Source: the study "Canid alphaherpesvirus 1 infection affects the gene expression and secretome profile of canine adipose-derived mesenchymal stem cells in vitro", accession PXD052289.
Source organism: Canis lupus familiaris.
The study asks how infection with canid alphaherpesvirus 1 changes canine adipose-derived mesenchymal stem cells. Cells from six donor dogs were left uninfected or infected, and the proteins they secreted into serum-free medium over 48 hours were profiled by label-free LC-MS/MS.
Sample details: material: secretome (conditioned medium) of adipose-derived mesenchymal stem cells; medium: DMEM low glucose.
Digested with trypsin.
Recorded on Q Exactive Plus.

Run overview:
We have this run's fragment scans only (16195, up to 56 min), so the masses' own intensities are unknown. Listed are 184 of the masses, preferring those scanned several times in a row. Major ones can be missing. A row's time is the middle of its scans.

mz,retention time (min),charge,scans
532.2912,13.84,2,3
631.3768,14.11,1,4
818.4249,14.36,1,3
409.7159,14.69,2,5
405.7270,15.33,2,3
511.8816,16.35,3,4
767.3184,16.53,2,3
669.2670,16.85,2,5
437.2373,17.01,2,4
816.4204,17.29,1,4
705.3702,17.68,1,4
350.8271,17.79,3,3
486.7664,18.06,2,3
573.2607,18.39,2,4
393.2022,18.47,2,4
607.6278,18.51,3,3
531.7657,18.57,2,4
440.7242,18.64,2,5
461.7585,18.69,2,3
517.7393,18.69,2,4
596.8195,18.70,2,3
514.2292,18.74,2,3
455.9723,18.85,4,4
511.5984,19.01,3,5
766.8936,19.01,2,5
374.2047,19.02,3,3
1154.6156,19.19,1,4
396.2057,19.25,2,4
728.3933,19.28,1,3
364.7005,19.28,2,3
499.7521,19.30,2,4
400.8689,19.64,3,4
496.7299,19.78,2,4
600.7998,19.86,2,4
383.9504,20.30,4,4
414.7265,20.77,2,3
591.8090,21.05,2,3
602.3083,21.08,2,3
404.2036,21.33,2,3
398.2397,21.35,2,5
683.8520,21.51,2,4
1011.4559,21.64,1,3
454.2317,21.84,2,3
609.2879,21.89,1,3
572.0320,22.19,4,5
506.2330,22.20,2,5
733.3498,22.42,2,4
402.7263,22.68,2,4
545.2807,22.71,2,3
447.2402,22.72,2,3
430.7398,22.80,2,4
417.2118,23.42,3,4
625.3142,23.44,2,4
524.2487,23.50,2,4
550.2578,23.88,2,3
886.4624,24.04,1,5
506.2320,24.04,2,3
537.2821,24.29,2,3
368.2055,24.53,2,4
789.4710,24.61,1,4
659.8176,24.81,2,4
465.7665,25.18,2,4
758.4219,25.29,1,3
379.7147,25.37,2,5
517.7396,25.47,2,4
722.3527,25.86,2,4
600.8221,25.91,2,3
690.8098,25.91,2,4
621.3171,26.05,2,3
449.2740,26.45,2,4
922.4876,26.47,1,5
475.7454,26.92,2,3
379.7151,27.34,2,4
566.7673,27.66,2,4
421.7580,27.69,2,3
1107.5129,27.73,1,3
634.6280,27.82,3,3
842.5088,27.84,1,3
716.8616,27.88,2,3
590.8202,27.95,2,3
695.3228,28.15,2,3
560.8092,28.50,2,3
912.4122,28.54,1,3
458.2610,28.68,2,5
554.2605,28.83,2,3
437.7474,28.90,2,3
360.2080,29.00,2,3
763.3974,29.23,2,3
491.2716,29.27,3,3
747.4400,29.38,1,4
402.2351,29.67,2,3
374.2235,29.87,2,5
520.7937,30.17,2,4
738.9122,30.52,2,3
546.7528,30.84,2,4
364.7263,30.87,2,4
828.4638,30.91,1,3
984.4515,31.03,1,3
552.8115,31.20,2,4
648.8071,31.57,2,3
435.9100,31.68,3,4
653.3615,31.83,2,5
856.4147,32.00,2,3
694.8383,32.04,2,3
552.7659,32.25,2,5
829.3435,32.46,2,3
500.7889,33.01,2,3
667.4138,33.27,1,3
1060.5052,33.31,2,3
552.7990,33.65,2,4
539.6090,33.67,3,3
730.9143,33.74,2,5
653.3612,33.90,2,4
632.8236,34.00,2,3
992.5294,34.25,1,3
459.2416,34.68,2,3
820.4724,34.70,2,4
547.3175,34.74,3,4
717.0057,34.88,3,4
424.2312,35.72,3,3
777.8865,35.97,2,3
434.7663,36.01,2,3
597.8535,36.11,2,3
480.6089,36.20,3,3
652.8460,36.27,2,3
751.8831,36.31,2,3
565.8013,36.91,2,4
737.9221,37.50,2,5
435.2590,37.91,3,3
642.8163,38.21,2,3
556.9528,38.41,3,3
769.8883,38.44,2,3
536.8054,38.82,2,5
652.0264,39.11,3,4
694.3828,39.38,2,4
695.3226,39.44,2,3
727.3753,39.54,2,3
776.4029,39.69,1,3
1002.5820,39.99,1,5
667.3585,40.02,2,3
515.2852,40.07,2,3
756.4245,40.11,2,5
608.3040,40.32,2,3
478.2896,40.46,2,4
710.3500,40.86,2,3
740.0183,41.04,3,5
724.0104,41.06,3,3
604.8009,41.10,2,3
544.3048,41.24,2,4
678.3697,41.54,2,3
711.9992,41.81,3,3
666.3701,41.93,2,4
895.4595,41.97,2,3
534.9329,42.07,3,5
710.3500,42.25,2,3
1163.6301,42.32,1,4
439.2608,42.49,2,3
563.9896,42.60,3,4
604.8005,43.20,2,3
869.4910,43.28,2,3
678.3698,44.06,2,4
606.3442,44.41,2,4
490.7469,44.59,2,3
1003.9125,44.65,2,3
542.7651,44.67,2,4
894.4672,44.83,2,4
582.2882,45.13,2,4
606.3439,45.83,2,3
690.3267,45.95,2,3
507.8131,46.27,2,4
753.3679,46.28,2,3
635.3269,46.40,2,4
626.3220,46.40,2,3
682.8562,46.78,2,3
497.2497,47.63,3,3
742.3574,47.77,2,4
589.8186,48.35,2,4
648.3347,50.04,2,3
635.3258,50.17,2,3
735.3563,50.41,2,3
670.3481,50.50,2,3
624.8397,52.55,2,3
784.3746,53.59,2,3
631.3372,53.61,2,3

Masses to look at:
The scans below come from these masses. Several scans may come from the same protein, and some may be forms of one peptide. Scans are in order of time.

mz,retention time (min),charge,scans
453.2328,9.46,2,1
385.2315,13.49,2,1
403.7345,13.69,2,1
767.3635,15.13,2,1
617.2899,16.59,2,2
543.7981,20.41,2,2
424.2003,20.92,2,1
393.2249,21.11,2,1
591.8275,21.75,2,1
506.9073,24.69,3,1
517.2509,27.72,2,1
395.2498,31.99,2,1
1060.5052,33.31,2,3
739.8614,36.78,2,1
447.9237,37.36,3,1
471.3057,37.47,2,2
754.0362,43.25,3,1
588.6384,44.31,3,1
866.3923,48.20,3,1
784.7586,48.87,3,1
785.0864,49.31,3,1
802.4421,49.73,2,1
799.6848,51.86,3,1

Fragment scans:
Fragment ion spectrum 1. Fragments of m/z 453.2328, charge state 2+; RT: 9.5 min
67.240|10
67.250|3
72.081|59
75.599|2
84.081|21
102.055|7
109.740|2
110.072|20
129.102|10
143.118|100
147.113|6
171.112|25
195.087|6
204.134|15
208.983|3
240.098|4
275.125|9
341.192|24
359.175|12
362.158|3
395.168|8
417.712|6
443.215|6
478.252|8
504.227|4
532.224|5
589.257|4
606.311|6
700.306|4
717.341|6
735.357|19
Best match: AVEQHHGK
Reliability: near certain
Runners-up: none in contention
Source protein: Thioredoxin domain-containing protein 17 (A0A8C0PSJ2)
Fragment matches:
mz,ion
72.081,V immonium
84.081,K-NH3 immonium
102.055,E immonium
110.072,H immonium
129.102,y1-H2O
143.118,a2
147.113,y1
171.112,b2
195.087,HG internal
204.134,y2
275.125,HH internal
341.192,y3
359.175,y6-H2O^2
395.168,EQH internal
417.712,y7^2
478.252,y4
532.224,EQHH internal
606.311,y5
717.341,y6-H2O
735.357,y6

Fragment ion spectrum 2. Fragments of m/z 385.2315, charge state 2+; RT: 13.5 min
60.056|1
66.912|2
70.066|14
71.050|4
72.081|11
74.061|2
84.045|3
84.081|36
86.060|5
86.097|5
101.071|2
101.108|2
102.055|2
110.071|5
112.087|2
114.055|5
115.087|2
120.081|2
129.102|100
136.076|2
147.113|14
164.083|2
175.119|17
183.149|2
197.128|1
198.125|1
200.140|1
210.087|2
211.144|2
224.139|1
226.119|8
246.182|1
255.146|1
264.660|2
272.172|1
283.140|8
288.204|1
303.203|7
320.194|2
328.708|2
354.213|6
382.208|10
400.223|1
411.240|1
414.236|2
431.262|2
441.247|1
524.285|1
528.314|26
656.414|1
Best match: [Acetyl]-AKPQGVK
Reliability: near certain
Runners-up: none in contention
Source protein: Annexin (A0A8C0RBV1)
Fragment matches:
mz,ion
70.066,P immonium
72.081,V immonium
84.045,Q-NH3 immonium
84.081,K-NH3 immonium
86.060,a1
101.071,Q immonium
101.108,K immonium
114.055,b1
129.102,y1-H2O
147.113,y1
224.139,b2-H2O
246.182,y2
264.660,y5^2
283.140,PQG internal
303.203,y3
320.194,y6-NH3^2
328.708,y6^2
354.213,KPQ internal
382.208,PQGV internal
414.236,y4-NH3
431.262,y4
524.285,b5
528.314,y5
656.414,y6

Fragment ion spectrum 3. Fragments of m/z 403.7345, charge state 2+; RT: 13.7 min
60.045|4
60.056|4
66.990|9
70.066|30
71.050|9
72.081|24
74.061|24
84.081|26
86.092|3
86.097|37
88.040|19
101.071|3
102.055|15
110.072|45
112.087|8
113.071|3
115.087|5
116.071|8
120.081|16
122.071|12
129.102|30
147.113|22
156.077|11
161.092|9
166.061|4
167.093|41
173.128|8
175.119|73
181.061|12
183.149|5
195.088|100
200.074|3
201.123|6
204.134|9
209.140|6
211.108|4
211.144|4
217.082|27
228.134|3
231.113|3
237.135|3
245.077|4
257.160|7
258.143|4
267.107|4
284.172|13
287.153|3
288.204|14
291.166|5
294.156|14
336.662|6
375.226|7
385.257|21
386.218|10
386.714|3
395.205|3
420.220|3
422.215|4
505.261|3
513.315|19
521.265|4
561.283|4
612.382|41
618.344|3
Best match: GHVQPLR
Reliability: toss-up
Runners-up: GHVQPIR, toss-up
Source protein: 40S ribosomal protein S26 (RPS26, A0A8I3MXT9)
Fragment matches for the first candidate:
mz,ion
70.066,P immonium
72.081,V immonium
86.097,L/I immonium
101.071,Q immonium
110.072,H immonium
112.087,R-NH3 immonium
167.093,a2
175.119,y1
183.149,PL-CO internal
195.088,b2
209.140,HV-CO internal
211.144,PL internal
228.134,VQ internal
237.135,HV internal
257.160,y4^2
288.204,y2
294.156,b3
375.226,y6^2
385.257,y3
422.215,b4
513.315,y4
612.382,y5

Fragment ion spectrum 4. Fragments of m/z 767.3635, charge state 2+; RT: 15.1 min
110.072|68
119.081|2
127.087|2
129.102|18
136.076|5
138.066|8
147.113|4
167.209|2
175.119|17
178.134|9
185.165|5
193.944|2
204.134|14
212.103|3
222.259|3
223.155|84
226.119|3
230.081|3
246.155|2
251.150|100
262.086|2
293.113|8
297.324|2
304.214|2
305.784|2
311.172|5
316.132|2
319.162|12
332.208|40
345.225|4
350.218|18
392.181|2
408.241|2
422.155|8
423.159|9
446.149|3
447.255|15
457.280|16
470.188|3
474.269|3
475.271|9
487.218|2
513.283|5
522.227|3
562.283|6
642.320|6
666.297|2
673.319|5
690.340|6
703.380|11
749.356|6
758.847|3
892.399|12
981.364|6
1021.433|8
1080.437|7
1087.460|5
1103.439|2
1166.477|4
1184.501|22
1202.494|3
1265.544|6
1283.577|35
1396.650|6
Best match: HLVYESDQDKDGK
Reliability: near certain
Runners-up: none in contention
Source protein: Calumenin (CALU, A0A8P0P795)
Fragment matches:
mz,ion
110.072,H immonium
129.102,y1-H2O
136.076,Y immonium
147.113,y1
204.134,y2
223.155,a2
251.150,b2
293.113,YE internal
319.162,y3
332.208,b3-H2O
350.218,b3
392.181,VYE internal
446.149,SDQD internal
447.255,y4
513.283,b4
562.283,y5
642.320,b5
673.319,y6-NH3
690.340,y6
758.847,precursor-NH3^2
892.399,y8
1021.433,y9
1087.460,b9
1166.477,y10-H2O
1184.501,y10
1265.544,y11-H2O
1283.577,y11
1396.650,y12

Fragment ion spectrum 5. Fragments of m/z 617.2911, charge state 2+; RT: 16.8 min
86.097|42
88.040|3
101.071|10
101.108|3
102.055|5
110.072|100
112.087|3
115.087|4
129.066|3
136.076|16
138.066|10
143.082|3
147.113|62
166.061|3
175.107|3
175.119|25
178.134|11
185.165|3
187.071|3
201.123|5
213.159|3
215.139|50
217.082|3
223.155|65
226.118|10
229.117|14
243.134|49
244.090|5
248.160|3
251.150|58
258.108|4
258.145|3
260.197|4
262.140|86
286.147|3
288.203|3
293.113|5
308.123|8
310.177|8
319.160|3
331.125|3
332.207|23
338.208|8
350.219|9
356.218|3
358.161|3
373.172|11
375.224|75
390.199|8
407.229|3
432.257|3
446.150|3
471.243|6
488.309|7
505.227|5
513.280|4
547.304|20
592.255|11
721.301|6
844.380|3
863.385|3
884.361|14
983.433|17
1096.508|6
Compared with scan 4, this peptide measures about 300.14 Da lighter. The peaks in common include scan 4's b2, b3, b4 and y1. Moved by the same mass: that scan's y5 to 262.140 (y2 here), y6 to 390.199 (y3 here), y8 to 592.255 (y5 here), y9 to 721.301 (y6 here), y10 to 884.361 (y7 here).
Best match: HLVYESDQDK
Reliability: near certain
Runners-up: none in contention
Source protein: Calumenin (CALU, A0A8P0P795)
Fragment matches:
mz,ion
86.097,L/I immonium
88.040,D immonium
101.071,Q immonium
101.108,K immonium
102.055,E immonium
110.072,H immonium
136.076,Y immonium
147.113,y1
185.165,LV-CO internal
213.159,LV internal
217.082,ES internal
223.155,a2
244.090,DQ internal
251.150,b2
262.140,y2
293.113,YE internal
331.125,SDQ internal
332.207,b3-H2O
350.219,b3
373.172,y3-NH3
390.199,y3
446.150,SDQD internal
505.227,y4
513.280,b4
592.255,y5
721.301,y6
844.380,b7
884.361,y7
983.433,y8
1096.508,y9

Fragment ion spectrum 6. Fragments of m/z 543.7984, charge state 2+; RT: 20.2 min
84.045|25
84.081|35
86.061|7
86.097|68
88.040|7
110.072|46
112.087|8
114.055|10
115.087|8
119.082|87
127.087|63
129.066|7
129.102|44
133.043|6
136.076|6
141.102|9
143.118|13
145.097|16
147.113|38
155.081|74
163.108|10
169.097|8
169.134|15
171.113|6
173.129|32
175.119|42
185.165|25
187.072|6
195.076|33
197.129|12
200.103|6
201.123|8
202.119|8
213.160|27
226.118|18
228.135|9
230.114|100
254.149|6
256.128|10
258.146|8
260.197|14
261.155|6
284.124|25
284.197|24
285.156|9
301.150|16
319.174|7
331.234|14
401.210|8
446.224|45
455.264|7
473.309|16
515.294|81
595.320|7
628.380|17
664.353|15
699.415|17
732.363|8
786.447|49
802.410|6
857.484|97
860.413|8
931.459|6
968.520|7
Best match: TQASAIPVGSR
Reliability: near certain
Runners-up: none in contention
Source protein: Tubulin-folding cofactor B (TBCB, A0A8P0N931)
Fragment matches:
mz,ion
84.045,Q-NH3 immonium
86.097,L/I immonium
112.087,R-NH3 immonium
175.119,y1
202.119,a2
230.114,b2
254.149,PVG internal
284.124,b3-NH3
301.150,b3
319.174,y3
401.210,y4-NH3
515.294,y5
628.380,y6
699.415,y7
786.447,y8
857.484,y9
968.520,y10-NH3

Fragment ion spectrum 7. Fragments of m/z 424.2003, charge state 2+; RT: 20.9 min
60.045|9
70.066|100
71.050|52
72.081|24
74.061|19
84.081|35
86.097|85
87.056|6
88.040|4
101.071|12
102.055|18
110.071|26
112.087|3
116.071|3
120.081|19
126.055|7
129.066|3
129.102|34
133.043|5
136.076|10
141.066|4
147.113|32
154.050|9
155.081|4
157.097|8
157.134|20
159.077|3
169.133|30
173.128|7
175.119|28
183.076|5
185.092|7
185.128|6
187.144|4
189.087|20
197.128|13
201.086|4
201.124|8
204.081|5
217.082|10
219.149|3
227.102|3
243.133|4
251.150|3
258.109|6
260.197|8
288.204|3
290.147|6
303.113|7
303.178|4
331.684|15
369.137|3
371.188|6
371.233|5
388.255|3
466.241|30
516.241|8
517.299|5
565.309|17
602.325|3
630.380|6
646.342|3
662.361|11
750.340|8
Best match: no reliable match

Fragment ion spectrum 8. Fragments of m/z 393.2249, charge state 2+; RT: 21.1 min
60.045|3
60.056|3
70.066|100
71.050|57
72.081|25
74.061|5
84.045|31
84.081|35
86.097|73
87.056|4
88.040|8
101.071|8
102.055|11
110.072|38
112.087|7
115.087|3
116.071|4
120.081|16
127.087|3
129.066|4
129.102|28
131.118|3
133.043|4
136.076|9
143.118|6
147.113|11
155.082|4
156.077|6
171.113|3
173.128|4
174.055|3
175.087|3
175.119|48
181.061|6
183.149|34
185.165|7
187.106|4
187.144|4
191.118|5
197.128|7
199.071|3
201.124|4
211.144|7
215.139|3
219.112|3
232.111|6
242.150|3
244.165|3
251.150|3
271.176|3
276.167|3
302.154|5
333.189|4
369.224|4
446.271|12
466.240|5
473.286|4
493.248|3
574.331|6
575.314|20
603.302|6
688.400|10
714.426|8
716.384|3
Best match: PIEASIR
Reliability: very likely
Runners-up: none in contention
Source protein: Annexin (A0A8C0RBV1)
Fragment matches:
mz,ion
60.045,S immonium
70.066,P immonium
84.045,E-H2O immonium
86.097,L/I immonium
102.055,E immonium
112.087,R-NH3 immonium
173.128,SI-CO internal
175.119,y1
183.149,a2
201.124,SI internal
211.144,b2
271.176,y2-NH3
446.271,y4
575.314,y5
688.400,y6

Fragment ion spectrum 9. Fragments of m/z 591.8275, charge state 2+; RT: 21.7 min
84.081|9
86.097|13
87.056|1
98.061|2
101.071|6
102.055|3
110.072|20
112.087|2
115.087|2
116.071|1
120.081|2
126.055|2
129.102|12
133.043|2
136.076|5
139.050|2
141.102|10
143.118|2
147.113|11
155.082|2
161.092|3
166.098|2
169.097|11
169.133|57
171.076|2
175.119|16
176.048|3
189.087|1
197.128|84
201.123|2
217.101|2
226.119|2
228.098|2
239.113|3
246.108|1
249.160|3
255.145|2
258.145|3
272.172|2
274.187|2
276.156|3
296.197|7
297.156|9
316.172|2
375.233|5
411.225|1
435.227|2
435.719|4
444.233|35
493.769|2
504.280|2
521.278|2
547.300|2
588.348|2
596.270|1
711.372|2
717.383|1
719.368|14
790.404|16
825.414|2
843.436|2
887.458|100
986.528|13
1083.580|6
Best match: VPVPAQSETVR
Reliability: near certain
Runners-up: none in contention
Source protein: Vasodilator-stimulated phosphoprotein (VASP, P50551)
Fragment matches:
mz,ion
101.071,Q immonium
102.055,E immonium
112.087,R-NH3 immonium
141.102,PA-CO internal
169.097,PA internal
169.133,a2
175.119,y1
197.128,b2
201.123,TV internal
274.187,y2
296.197,b3
297.156,PAQ internal
375.233,y3
435.227,y8-H2O^2
435.719,y8-NH3^2
444.233,y8^2
493.769,y9^2
504.280,y4
719.368,y6
790.404,y7
887.458,y8
986.528,y9
1083.580,y10

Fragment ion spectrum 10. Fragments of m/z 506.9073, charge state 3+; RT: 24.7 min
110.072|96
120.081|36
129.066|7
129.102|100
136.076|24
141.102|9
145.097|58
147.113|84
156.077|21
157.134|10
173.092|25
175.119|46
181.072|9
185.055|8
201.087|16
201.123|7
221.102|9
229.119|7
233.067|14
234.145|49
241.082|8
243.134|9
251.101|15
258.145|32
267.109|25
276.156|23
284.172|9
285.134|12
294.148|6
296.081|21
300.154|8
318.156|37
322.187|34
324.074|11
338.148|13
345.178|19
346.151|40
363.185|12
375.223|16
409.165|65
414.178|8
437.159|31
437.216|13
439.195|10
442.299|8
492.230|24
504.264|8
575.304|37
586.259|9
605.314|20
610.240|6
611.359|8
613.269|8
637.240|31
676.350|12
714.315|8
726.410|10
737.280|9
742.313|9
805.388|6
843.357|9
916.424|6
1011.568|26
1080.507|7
Best match: TAEHFQEAIEESK
Reliability: near certain
Runners-up: none in contention
Source protein: 45 kDa calcium-binding protein (A0A8C0LTK9)
Fragment matches:
mz,ion
110.072,H immonium
120.081,F immonium
129.102,y1-H2O
145.097,a2
147.113,y1
173.092,b2
234.145,y2
338.148,AEH internal
345.178,y3-H2O
363.185,y3
414.178,EHF internal
439.195,b4
492.230,y4
586.259,b5
605.314,y5
676.350,y6
714.315,b6
805.388,y7
843.357,b7
916.424,y8-NH3
1080.507,y9

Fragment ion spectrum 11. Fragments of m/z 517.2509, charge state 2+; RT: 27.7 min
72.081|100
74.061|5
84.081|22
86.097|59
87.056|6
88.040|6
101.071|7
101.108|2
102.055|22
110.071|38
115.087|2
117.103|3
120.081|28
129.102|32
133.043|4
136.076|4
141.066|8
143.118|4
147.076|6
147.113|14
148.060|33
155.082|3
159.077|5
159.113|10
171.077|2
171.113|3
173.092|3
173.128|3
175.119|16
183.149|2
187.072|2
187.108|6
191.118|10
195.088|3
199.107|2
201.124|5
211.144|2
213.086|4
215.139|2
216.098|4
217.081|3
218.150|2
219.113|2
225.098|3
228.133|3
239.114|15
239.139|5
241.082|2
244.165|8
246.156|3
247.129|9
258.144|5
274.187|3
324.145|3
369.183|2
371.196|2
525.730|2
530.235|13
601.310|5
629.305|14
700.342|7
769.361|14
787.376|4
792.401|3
Best match: HTFSGVASVE
Reliability: near certain
Runners-up: none in contention
Source protein: Alpha-2-HS-glycoprotein (AHSG, P12763, Bos taurus), a common contaminant
Fragment matches:
mz,ion
72.081,V immonium
74.061,T immonium
102.055,E immonium
110.071,H immonium
120.081,F immonium
141.066,AS-H2O internal
143.118,VA-CO internal
148.060,y1
159.077,AS internal
159.113,SV-CO internal
171.113,VA internal
187.108,SV internal
228.133,GVA internal
239.114,b2
247.129,y2
258.144,VAS internal
530.235,b5
601.310,a6
629.305,b6
700.342,b7
769.361,b8-H2O
787.376,b8

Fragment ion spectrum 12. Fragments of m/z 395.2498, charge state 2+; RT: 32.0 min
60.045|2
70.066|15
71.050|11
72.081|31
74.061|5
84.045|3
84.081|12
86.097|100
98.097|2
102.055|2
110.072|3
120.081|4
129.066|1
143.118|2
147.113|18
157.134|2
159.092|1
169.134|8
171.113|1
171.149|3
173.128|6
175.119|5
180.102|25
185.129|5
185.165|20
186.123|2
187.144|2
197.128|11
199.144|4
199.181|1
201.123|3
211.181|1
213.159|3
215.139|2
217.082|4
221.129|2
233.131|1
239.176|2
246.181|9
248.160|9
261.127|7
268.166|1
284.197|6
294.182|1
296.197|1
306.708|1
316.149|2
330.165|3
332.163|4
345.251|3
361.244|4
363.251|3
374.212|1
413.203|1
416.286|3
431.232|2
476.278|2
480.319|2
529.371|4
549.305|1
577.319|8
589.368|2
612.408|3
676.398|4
Best match: LM[Oxidation]LAVVK
Reliability: near certain
Runners-up: none in contention
Source protein: Annexin (A0A8C0RBV1)
Fragment matches:
mz,ion
72.081,V immonium
84.081,K-NH3 immonium
86.097,L/I immonium
143.118,AV-CO internal
147.113,y1
157.134,LA-CO internal
171.113,AV internal
171.149,VV-CO internal
185.129,LA internal
197.128,b2-CH4SO
199.144,VV internal
233.131,a2
246.181,y2
261.127,b2
284.197,LAV internal
332.163,M[Oxidation]LA internal
345.251,y3
363.251,precursor-CH4SO^2
374.212,b3
416.286,y4
431.232,M[Oxidation]LAV internal
480.319,b5-CH4SO
529.371,y5
612.408,y6-CH4SO

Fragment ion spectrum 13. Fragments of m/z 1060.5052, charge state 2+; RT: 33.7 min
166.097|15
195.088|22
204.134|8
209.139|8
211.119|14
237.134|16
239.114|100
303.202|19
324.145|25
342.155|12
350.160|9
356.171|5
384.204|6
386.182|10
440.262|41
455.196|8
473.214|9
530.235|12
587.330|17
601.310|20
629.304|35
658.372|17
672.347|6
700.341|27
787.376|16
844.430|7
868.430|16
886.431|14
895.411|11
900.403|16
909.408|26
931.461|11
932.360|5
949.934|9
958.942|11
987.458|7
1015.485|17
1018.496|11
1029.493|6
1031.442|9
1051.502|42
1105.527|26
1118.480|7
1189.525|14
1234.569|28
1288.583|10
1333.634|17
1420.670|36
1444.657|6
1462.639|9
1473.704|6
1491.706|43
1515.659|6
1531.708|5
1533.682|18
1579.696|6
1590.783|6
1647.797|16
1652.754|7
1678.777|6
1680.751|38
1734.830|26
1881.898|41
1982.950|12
Against scan 11, this peptide measures about 1086.51 Da heavier. Recurring here: scan 11's b2, b5, b6, b7 and b8. Moved by the same mass: scan 11's y1 to 1234.569 (y12 here), y2 to 1333.634 (y13 here).
Best match: HTFSGVASVESSSGEAFHVGK
Reliability: near certain
Runners-up: none in contention
Source protein: Alpha-2-HS-glycoprotein (AHSG, P12763, Bos taurus), a common contaminant
Fragment matches:
mz,ion
204.134,y2
209.139,HV-CO internal
211.119,a2
237.134,HV internal
239.114,b2
303.202,y3
356.171,AFH internal
384.204,FHV internal
386.182,b3
440.262,y4
473.214,b4
530.235,b5
587.330,y5
601.310,a6
629.304,b6
658.372,y6
672.347,a7
700.341,b7
787.376,b8
844.430,y8
868.430,b9-H2O
900.403,b18-H2O^2
909.408,b18^2
931.461,y9
949.934,b19-H2O^2
958.942,b19^2
987.458,b20^2
1015.485,b10
1018.496,y10
1051.502,precursor-H2O^2
1105.527,y11
1234.569,y12
1333.634,y13
1420.670,y14
1462.639,b15
1473.704,y15-H2O
1491.706,y15
1515.659,b16-H2O
1533.682,b16
1590.783,y16
1647.797,y17
1652.754,a17
1680.751,b17
1734.830,y18
1881.898,y19
1982.950,y20

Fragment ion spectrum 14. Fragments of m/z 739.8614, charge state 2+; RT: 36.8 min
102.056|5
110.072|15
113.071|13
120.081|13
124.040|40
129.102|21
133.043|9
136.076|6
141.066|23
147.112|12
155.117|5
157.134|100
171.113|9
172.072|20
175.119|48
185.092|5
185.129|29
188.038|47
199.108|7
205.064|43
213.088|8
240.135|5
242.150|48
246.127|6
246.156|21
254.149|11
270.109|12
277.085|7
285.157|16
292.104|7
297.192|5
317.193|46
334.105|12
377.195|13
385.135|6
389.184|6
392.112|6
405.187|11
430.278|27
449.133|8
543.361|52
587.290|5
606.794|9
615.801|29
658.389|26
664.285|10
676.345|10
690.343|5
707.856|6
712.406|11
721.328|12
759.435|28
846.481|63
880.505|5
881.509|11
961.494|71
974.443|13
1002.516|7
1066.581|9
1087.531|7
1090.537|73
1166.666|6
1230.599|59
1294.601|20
Best match: AIGM[Oxidation]EDSTDLLAAR
Reliability: near certain
Runners-up: none in contention
Source protein: Asparagine synthetase [glutamine-hydrolyzing] (ASNS, A0A8P0PR34)
Fragment matches:
mz,ion
102.056,E immonium
157.134,a2
171.113,IG internal
175.119,y1
185.129,b2
205.064,GM[Oxidation] internal
242.150,b3
246.156,y2
277.085,M[Oxidation]E internal
317.193,y3
334.105,GM[Oxidation]E internal
389.184,b4
392.112,M[Oxidation]ED internal
430.278,y4
449.133,GM[Oxidation]ED internal
543.361,y5
658.389,y6
759.435,y7
961.494,y9
1090.537,y10
1230.599,y12-CH4SO
1294.601,y12

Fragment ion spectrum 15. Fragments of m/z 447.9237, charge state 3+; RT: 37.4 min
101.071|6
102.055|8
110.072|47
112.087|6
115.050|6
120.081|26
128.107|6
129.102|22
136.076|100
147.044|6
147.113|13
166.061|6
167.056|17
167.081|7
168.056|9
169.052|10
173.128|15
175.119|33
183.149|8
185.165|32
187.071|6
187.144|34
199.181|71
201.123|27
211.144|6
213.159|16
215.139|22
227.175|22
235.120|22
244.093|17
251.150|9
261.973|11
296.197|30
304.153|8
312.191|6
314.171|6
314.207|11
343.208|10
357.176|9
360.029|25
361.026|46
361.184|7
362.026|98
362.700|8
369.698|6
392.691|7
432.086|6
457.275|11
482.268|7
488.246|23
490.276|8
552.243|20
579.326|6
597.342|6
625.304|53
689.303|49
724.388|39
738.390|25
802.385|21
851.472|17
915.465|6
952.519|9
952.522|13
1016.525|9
Best match: ILVTLLHTM[Oxidation]ER
Reliability: near certain
Runners-up: none in contention
Source protein: Acetyl-CoA acetyltransferase 2 (ACAT2, A0A8C0NFX7)
Fragment matches:
mz,ion
102.055,E immonium
110.072,H immonium
112.087,R-NH3 immonium
175.119,y1
199.181,a2
227.175,b2
296.197,LVT-H2O internal
314.207,LVT internal
392.691,y6-H2O^2
488.246,y4-CH4SO
552.243,y4
625.304,y5-CH4SO
689.303,y5
738.390,y6-CH4SO
802.385,y6
851.472,y7-CH4SO
915.465,y7
952.522,y8-CH4SO
1016.525,y8

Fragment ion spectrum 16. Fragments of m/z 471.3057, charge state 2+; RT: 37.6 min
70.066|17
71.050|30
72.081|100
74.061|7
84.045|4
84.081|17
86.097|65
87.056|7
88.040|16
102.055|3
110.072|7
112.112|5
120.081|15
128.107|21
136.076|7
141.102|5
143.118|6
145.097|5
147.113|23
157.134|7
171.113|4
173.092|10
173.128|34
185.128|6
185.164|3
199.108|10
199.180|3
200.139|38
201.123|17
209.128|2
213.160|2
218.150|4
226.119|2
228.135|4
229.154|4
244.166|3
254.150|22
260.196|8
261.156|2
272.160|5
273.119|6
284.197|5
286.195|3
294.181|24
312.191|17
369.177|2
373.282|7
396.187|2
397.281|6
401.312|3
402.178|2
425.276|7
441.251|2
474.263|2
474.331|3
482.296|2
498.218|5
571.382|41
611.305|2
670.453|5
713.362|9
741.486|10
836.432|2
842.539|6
Best match: VTAVPTLLK
Reliability: near certain
Runners-up: none in contention
Source protein: Thioredoxin domain-containing protein 17 (A0A8C0PSJ2)
Fragment matches:
mz,ion
70.066,P immonium
72.081,V immonium
74.061,T immonium
84.081,K-NH3 immonium
86.097,L/I immonium
143.118,AV-CO internal
145.097,TA-CO internal
147.113,y1
171.113,AV internal
173.092,TA internal
173.128,a2
199.108,PT internal
201.123,b2
229.154,y4-NH3^2
244.166,a3
254.150,b3-H2O
260.196,y2
272.160,b3
286.195,y5^2
294.181,PTL-H2O internal
312.191,PTL internal
373.282,y3
425.276,PTLL internal
474.331,y4
571.382,y5
670.453,y6
741.486,y7
842.539,y8

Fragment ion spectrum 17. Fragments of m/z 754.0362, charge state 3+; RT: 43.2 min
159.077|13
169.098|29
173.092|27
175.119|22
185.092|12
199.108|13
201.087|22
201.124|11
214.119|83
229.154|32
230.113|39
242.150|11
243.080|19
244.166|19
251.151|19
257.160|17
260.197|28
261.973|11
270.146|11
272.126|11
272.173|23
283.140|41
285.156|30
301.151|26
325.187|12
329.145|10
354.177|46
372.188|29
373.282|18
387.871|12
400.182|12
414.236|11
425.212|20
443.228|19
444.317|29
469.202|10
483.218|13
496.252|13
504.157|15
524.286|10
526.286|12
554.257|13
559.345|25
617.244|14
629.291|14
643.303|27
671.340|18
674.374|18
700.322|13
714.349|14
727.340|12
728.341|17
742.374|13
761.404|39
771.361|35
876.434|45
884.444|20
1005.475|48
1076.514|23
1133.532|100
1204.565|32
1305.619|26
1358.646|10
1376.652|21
Best match: AAAASAAEAGIATAGAEDSDDALLK
Reliability: near certain
Runners-up: none in contention
Source protein: 26S proteasome non-ATPase regulatory subunit 4 (PSMD4, A0A8I3PB85)
Fragment matches:
mz,ion
159.077,AS internal
173.092,AT internal
201.087,AE internal
214.119,b3
230.113,AAS internal
242.150,AGI internal
257.160,a4
260.197,y2
272.126,AAE internal
285.156,b4
301.151,AAAS internal
329.145,AEAG internal
354.177,b5-H2O
372.188,b5
373.282,y3
425.212,b6-H2O
443.228,b6
444.317,y4
496.252,b7-H2O
559.345,y5
643.303,b8
674.374,y6
714.349,b9
761.404,y7
771.361,b10
876.434,y8
884.444,b11
1005.475,y9
1076.514,y10
1133.532,y11
1204.565,y12
1305.619,y13
1358.646,y14-H2O
1376.652,y14

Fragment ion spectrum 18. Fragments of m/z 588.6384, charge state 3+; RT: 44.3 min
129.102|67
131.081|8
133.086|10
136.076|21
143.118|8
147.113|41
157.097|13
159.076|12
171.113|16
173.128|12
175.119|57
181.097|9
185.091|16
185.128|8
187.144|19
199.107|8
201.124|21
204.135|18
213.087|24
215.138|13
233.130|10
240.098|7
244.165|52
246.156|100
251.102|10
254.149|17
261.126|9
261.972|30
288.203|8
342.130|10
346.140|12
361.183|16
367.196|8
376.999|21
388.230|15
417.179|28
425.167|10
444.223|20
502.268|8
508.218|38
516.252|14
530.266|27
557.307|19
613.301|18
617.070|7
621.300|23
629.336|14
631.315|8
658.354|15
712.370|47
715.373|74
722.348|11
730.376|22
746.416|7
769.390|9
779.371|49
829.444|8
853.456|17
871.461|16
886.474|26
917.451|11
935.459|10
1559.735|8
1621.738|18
Best match: VPTM[Oxidation]ALTVGVGTLM[Oxidation]DAR
Reliability: near certain
Runners-up: none in contention
Source protein: Glucosamine-6-phosphate isomerase (GNPDA1, A0A8C0M750)
Fragment matches:
mz,ion
175.119,y1
181.097,y3^2
246.156,y2
346.140,PTM[Oxidation] internal
361.183,y3
417.179,PTM[Oxidation]A internal
444.223,y4-CH4SO
508.218,y4
516.252,b5
530.266,PTM[Oxidation]AL internal
557.307,y5-CH4SO
621.300,y5
629.336,b6
631.315,PTM[Oxidation]ALT internal
658.354,y6-CH4SO
712.370,b7-H2O
715.373,y7-CH4SO
722.348,y6
730.376,b7
779.371,y7
829.444,b8
871.461,y9-CH4SO
886.474,b9
917.451,y9-H2O
935.459,y9

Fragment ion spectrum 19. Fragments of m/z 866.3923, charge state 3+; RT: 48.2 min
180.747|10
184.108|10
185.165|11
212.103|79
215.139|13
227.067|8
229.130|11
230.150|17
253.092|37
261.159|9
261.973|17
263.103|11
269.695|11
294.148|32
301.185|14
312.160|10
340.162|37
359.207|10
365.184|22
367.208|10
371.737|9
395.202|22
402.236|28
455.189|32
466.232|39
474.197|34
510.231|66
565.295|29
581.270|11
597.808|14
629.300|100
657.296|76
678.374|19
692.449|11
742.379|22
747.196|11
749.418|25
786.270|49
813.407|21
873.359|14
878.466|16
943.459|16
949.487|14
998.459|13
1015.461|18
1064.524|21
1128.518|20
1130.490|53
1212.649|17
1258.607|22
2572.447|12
Best match: GSIHDFPNFDPNQDAEALYTAM[Oxidation]K
Reliability: near certain
Runners-up: none in contention
Source protein: Annexin (A0A8C0RBV1)
Fragment matches:
mz,ion
184.108,PN-CO internal
212.103,PN internal
230.150,a3
253.092,HD internal
263.103,DF internal
294.148,y2
301.185,y3-CH4SO
340.162,PNQ internal
365.184,y3
367.208,a4
395.202,b4
402.236,y4-CH4SO
455.189,DPNQ internal
466.232,y4
474.197,DFPN internal
510.231,b5
565.295,y5-CH4SO
629.300,y5
657.296,b6
742.379,y6
749.418,y7-CH4SO
813.407,y7
878.466,y8-CH4SO
1015.461,b9
1064.524,y10-CH4SO
1128.518,y10
1130.490,b10

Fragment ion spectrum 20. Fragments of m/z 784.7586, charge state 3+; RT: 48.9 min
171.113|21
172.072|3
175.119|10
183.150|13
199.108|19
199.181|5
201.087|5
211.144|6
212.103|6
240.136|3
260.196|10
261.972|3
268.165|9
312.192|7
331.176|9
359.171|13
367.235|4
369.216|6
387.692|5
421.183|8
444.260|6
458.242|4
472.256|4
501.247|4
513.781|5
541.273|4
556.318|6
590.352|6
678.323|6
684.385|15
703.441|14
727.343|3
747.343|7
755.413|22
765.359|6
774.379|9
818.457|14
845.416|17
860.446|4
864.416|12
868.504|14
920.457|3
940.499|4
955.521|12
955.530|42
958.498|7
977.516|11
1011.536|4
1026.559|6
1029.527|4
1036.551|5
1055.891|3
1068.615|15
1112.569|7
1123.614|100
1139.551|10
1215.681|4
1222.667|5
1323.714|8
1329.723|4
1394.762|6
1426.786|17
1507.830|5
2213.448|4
Best match: TPIGSFNGALATVPAHDLGSSVIK
Reliability: near certain
Runners-up: none in contention
Source protein: Acetyl-CoA acetyltransferase 2 (ACAT2, A0A8C0NFX7)
Fragment matches:
mz,ion
171.113,a2
172.072,NG internal
183.150,PI-CO internal
199.108,b2
211.144,PI internal
260.196,y2
268.165,PIG internal
312.192,b3
369.216,b4
421.183,PAHD internal
513.781,y10^2
590.352,y6
703.441,y7
774.379,b8
818.457,y8
845.416,b9
940.499,b10-H2O
955.521,y9
958.498,b10
1011.536,b11-H2O
1026.559,y10
1029.527,b11
1112.569,b12-H2O
1123.614,y11
1222.667,y12
1323.714,y13
1394.762,y14
1507.830,y15
Probably co-isolated: AAPGGFLSLAGAGAGPVR, charge 2, m/z 784.93; its peaks: y1 175.119, b3 240.136, b6 501.247, y6 556.318, y9 755.413, y10 868.504, y11 955.530, y12 1068.615, y13 1215.681, y15 1329.723, y16 1426.786

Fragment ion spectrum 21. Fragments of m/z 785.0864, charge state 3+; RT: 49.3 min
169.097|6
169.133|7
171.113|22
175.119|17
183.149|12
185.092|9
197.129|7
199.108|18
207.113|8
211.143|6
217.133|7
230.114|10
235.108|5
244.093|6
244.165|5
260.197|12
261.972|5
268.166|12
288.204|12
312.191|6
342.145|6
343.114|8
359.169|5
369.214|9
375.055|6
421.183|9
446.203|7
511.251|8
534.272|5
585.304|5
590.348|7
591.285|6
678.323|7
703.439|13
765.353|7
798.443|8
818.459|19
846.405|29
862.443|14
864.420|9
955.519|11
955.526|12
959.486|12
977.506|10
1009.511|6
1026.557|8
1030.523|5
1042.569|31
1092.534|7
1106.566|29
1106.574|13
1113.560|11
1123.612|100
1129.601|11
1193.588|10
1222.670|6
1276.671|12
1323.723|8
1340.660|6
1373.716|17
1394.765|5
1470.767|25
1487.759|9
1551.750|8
Compared with scan 20, this peptide measures about 0.98 Da heavier. Recurring here: scan 20's y7, y8, y9, y10, y11, y12, y13 and y14. Shifted by that mass: that scan's b9 to 846.405, b10 to 959.486, b11 to 1030.523.
Best match: TPIGSFN[Deamidated]GALATVPAHDLGSSVIK
Reliability: very likely
Runners-up: none in contention
Source protein: Acetyl-CoA acetyltransferase 2 (ACAT2, A0A8C0NFX7)
Fragment matches:
mz,ion
169.097,PA internal
169.133,VP-CO internal
171.113,a2
183.149,PI-CO internal
197.129,VP internal
199.108,b2
207.113,SF-CO internal
211.143,PI internal
235.108,SF internal
244.093,N[Deamidated]GA internal
260.197,y2
268.166,PIG internal
312.191,b3
369.214,b4
421.183,PAHD internal
585.304,b6-H2O
590.348,y6
591.285,PAHDLG internal
703.439,y7
818.459,y8
846.405,b9
955.519,y9
959.486,b10
1026.557,y10
1030.523,b11
1106.574,y11-NH3
1113.560,b12-H2O
1123.612,y11
1222.670,y12
1323.723,y13
1394.765,y14

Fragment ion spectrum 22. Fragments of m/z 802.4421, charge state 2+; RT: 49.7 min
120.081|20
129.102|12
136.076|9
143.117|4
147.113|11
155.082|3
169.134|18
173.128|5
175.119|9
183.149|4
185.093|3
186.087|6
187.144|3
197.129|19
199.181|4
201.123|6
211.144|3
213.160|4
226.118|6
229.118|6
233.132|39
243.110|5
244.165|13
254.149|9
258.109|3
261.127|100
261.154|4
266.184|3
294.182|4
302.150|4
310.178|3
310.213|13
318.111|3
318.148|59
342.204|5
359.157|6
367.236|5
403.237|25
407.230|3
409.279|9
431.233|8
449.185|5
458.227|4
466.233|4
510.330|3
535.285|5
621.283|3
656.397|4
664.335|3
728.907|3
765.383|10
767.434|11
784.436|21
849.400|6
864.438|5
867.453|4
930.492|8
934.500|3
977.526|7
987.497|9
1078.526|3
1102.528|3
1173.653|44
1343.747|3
Best match: M[Oxidation]LGIPVIVTEQYPK
Reliability: near certain
Runners-up: none in contention
Source protein: Isochorismatase domain-containing protein 1 (ISOC1, A0A8C0P851)
Fragment matches:
mz,ion
129.102,y1-H2O
136.076,Y immonium
147.113,y1
173.128,VT-CO internal
183.149,IP-CO internal
197.129,b2-CH4SO
201.123,VT internal
211.144,IP internal
213.160,VI internal
233.132,a2
244.165,y2
254.149,b3-CH4SO
258.109,EQ internal
261.127,b2
310.213,IPV internal
318.148,b3
359.157,TEQ internal
367.236,b4-CH4SO
403.237,a4
407.230,y3
409.279,PVIV internal
431.233,b4
458.227,VTEQ internal
510.330,PVIVT internal
535.285,y4
664.335,y5
765.383,y6
864.438,y7
977.526,y8
1173.653,y10
1343.747,y12

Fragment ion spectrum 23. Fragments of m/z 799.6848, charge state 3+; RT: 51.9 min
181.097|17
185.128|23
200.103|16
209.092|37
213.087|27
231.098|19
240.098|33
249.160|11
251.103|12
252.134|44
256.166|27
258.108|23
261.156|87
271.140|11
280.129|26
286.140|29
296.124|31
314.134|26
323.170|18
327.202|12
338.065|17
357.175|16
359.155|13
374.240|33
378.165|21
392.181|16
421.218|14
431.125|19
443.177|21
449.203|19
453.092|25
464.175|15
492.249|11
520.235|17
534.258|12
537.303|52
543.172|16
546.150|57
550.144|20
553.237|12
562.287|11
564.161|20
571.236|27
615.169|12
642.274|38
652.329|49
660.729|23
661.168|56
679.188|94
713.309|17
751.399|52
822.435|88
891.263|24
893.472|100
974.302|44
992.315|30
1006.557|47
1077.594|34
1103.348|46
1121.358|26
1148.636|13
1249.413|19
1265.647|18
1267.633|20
Best match: EPAC[Trioxidation]DDPDTEQAALAAVDYINK
Reliability: very likely
Runners-up: none in contention
Source protein: Alpha-2-HS-glycoprotein (AHSG, P12763, Bos taurus), a common contaminant
Fragment matches:
mz,ion
185.128,AL internal
200.103,QA internal
209.092,b2-H2O
213.087,DP internal
231.098,TE internal
240.098,EQ-H2O internal
256.166,AAL internal
258.108,EQ internal
261.156,y2
271.140,QAA internal
280.129,b3-H2O
286.140,AVD internal
296.124,PDT-H2O internal
314.134,PDT internal
327.202,AALA internal
338.065,AC[Trioxidation]D internal
357.175,AAVD internal
359.155,TEQ internal
374.240,y3
378.165,VDY internal
392.181,DYI internal
431.125,b4-H2O
443.177,PDTE internal
449.203,AVDY internal
453.092,AC[Trioxidation]DD internal
537.303,y4
546.150,b5-H2O
550.144,PAC[Trioxidation]DD internal
564.161,b5
571.236,PDTEQ internal
642.274,PDTEQA internal
652.329,y5
679.188,b6
751.399,y6
822.435,y7
891.263,b8
893.472,y8
974.302,b9-H2O
992.315,b9
1006.557,y9
1077.594,y10
1103.348,b10-H2O
1121.358,b10
1148.636,y11
1249.413,b11

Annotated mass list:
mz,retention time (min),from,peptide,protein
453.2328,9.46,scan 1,AVEQHHGK,Thioredoxin domain-containing protein 17 (A0A8C0PSJ2)
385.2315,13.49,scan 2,[Acetyl]-AKPQGVK,Annexin (A0A8C0RBV1)
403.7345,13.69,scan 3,GHVQPLR (I or L uncertain),RPS26
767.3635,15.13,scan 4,HLVYESDQDKDGK,CALU
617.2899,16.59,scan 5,HLVYESDQDK,CALU
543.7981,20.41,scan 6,TQASAIPVGSR,TBCB
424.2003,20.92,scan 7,no label,-
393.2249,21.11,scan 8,PIEASIR,Annexin (A0A8C0RBV1)
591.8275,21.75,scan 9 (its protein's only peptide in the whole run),VPVPAQSETVR,VASP (rests on one peptide)
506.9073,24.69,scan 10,TAEHFQEAIEESK,45 kDa calcium-binding protein (A0A8C0LTK9)
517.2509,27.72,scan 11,HTFSGVASVE,"AHSG of Bos taurus, a contaminant"
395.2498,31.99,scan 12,LM[Oxidation]LAVVK,Annexin (A0A8C0RBV1)
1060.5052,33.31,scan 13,HTFSGVASVESSSGEAFHVGK,"AHSG of Bos taurus, a contaminant"
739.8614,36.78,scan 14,AIGM[Oxidation]EDSTDLLAAR,ASNS
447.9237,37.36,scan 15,ILVTLLHTM[Oxidation]ER,ACAT2
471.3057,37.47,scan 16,VTAVPTLLK,Thioredoxin domain-containing protein 17 (A0A8C0PSJ2)
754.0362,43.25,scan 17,AAAASAAEAGIATAGAEDSDDALLK,PSMD4
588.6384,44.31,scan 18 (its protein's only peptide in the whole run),VPTM[Oxidation]ALTVGVGTLM[Oxidation]DAR,GNPDA1 (rests on one peptide)
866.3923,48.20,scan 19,GSIHDFPNFDPNQDAEALYTAM[Oxidation]K,Annexin (A0A8C0RBV1)
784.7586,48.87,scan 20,TPIGSFNGALATVPAHDLGSSVIK,ACAT2
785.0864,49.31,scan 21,TPIGSFN[Deamidated]GALATVPAHDLGSSVIK,ACAT2
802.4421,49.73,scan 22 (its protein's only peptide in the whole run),M[Oxidation]LGIPVIVTEQYPK,ISOC1 (rests on one peptide)
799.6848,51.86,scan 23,EPAC[Trioxidation]DDPDTEQAALAAVDYINK,"AHSG of Bos taurus, a contaminant"

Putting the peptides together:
- Scans 1 and 16: 2 peptides of Thioredoxin domain-containing protein 17 (A0A8C0PSJ2). These scans cover residues 154-161 and 226-234 of its 259 residues.
- Scans 2, 8, 12 and 19: 4 peptides of Annexin (A0A8C0RBV1). These scans cover residues 2-8, 11-33, 224-230 and 240-246 of its 672 residues.
- Scans 4 and 5: 2 peptides of Calumenin (CALU, A0A8P0P795). These scans cover residues 363-375 of its 406 residues.
- Scans 11, 13 and 23: 3 peptides of Alpha-2-HS-glycoprotein (AHSG, P12763, Bos taurus), a common contaminant. These scans cover residues 29-50 and 313-333 of its 359 residues.
- Scans 15, 20 and 21: 2 peptides of Acetyl-CoA acetyltransferase 2 (ACAT2, A0A8C0NFX7). These scans cover residues 16-39 and 362-372 of its 397 residues.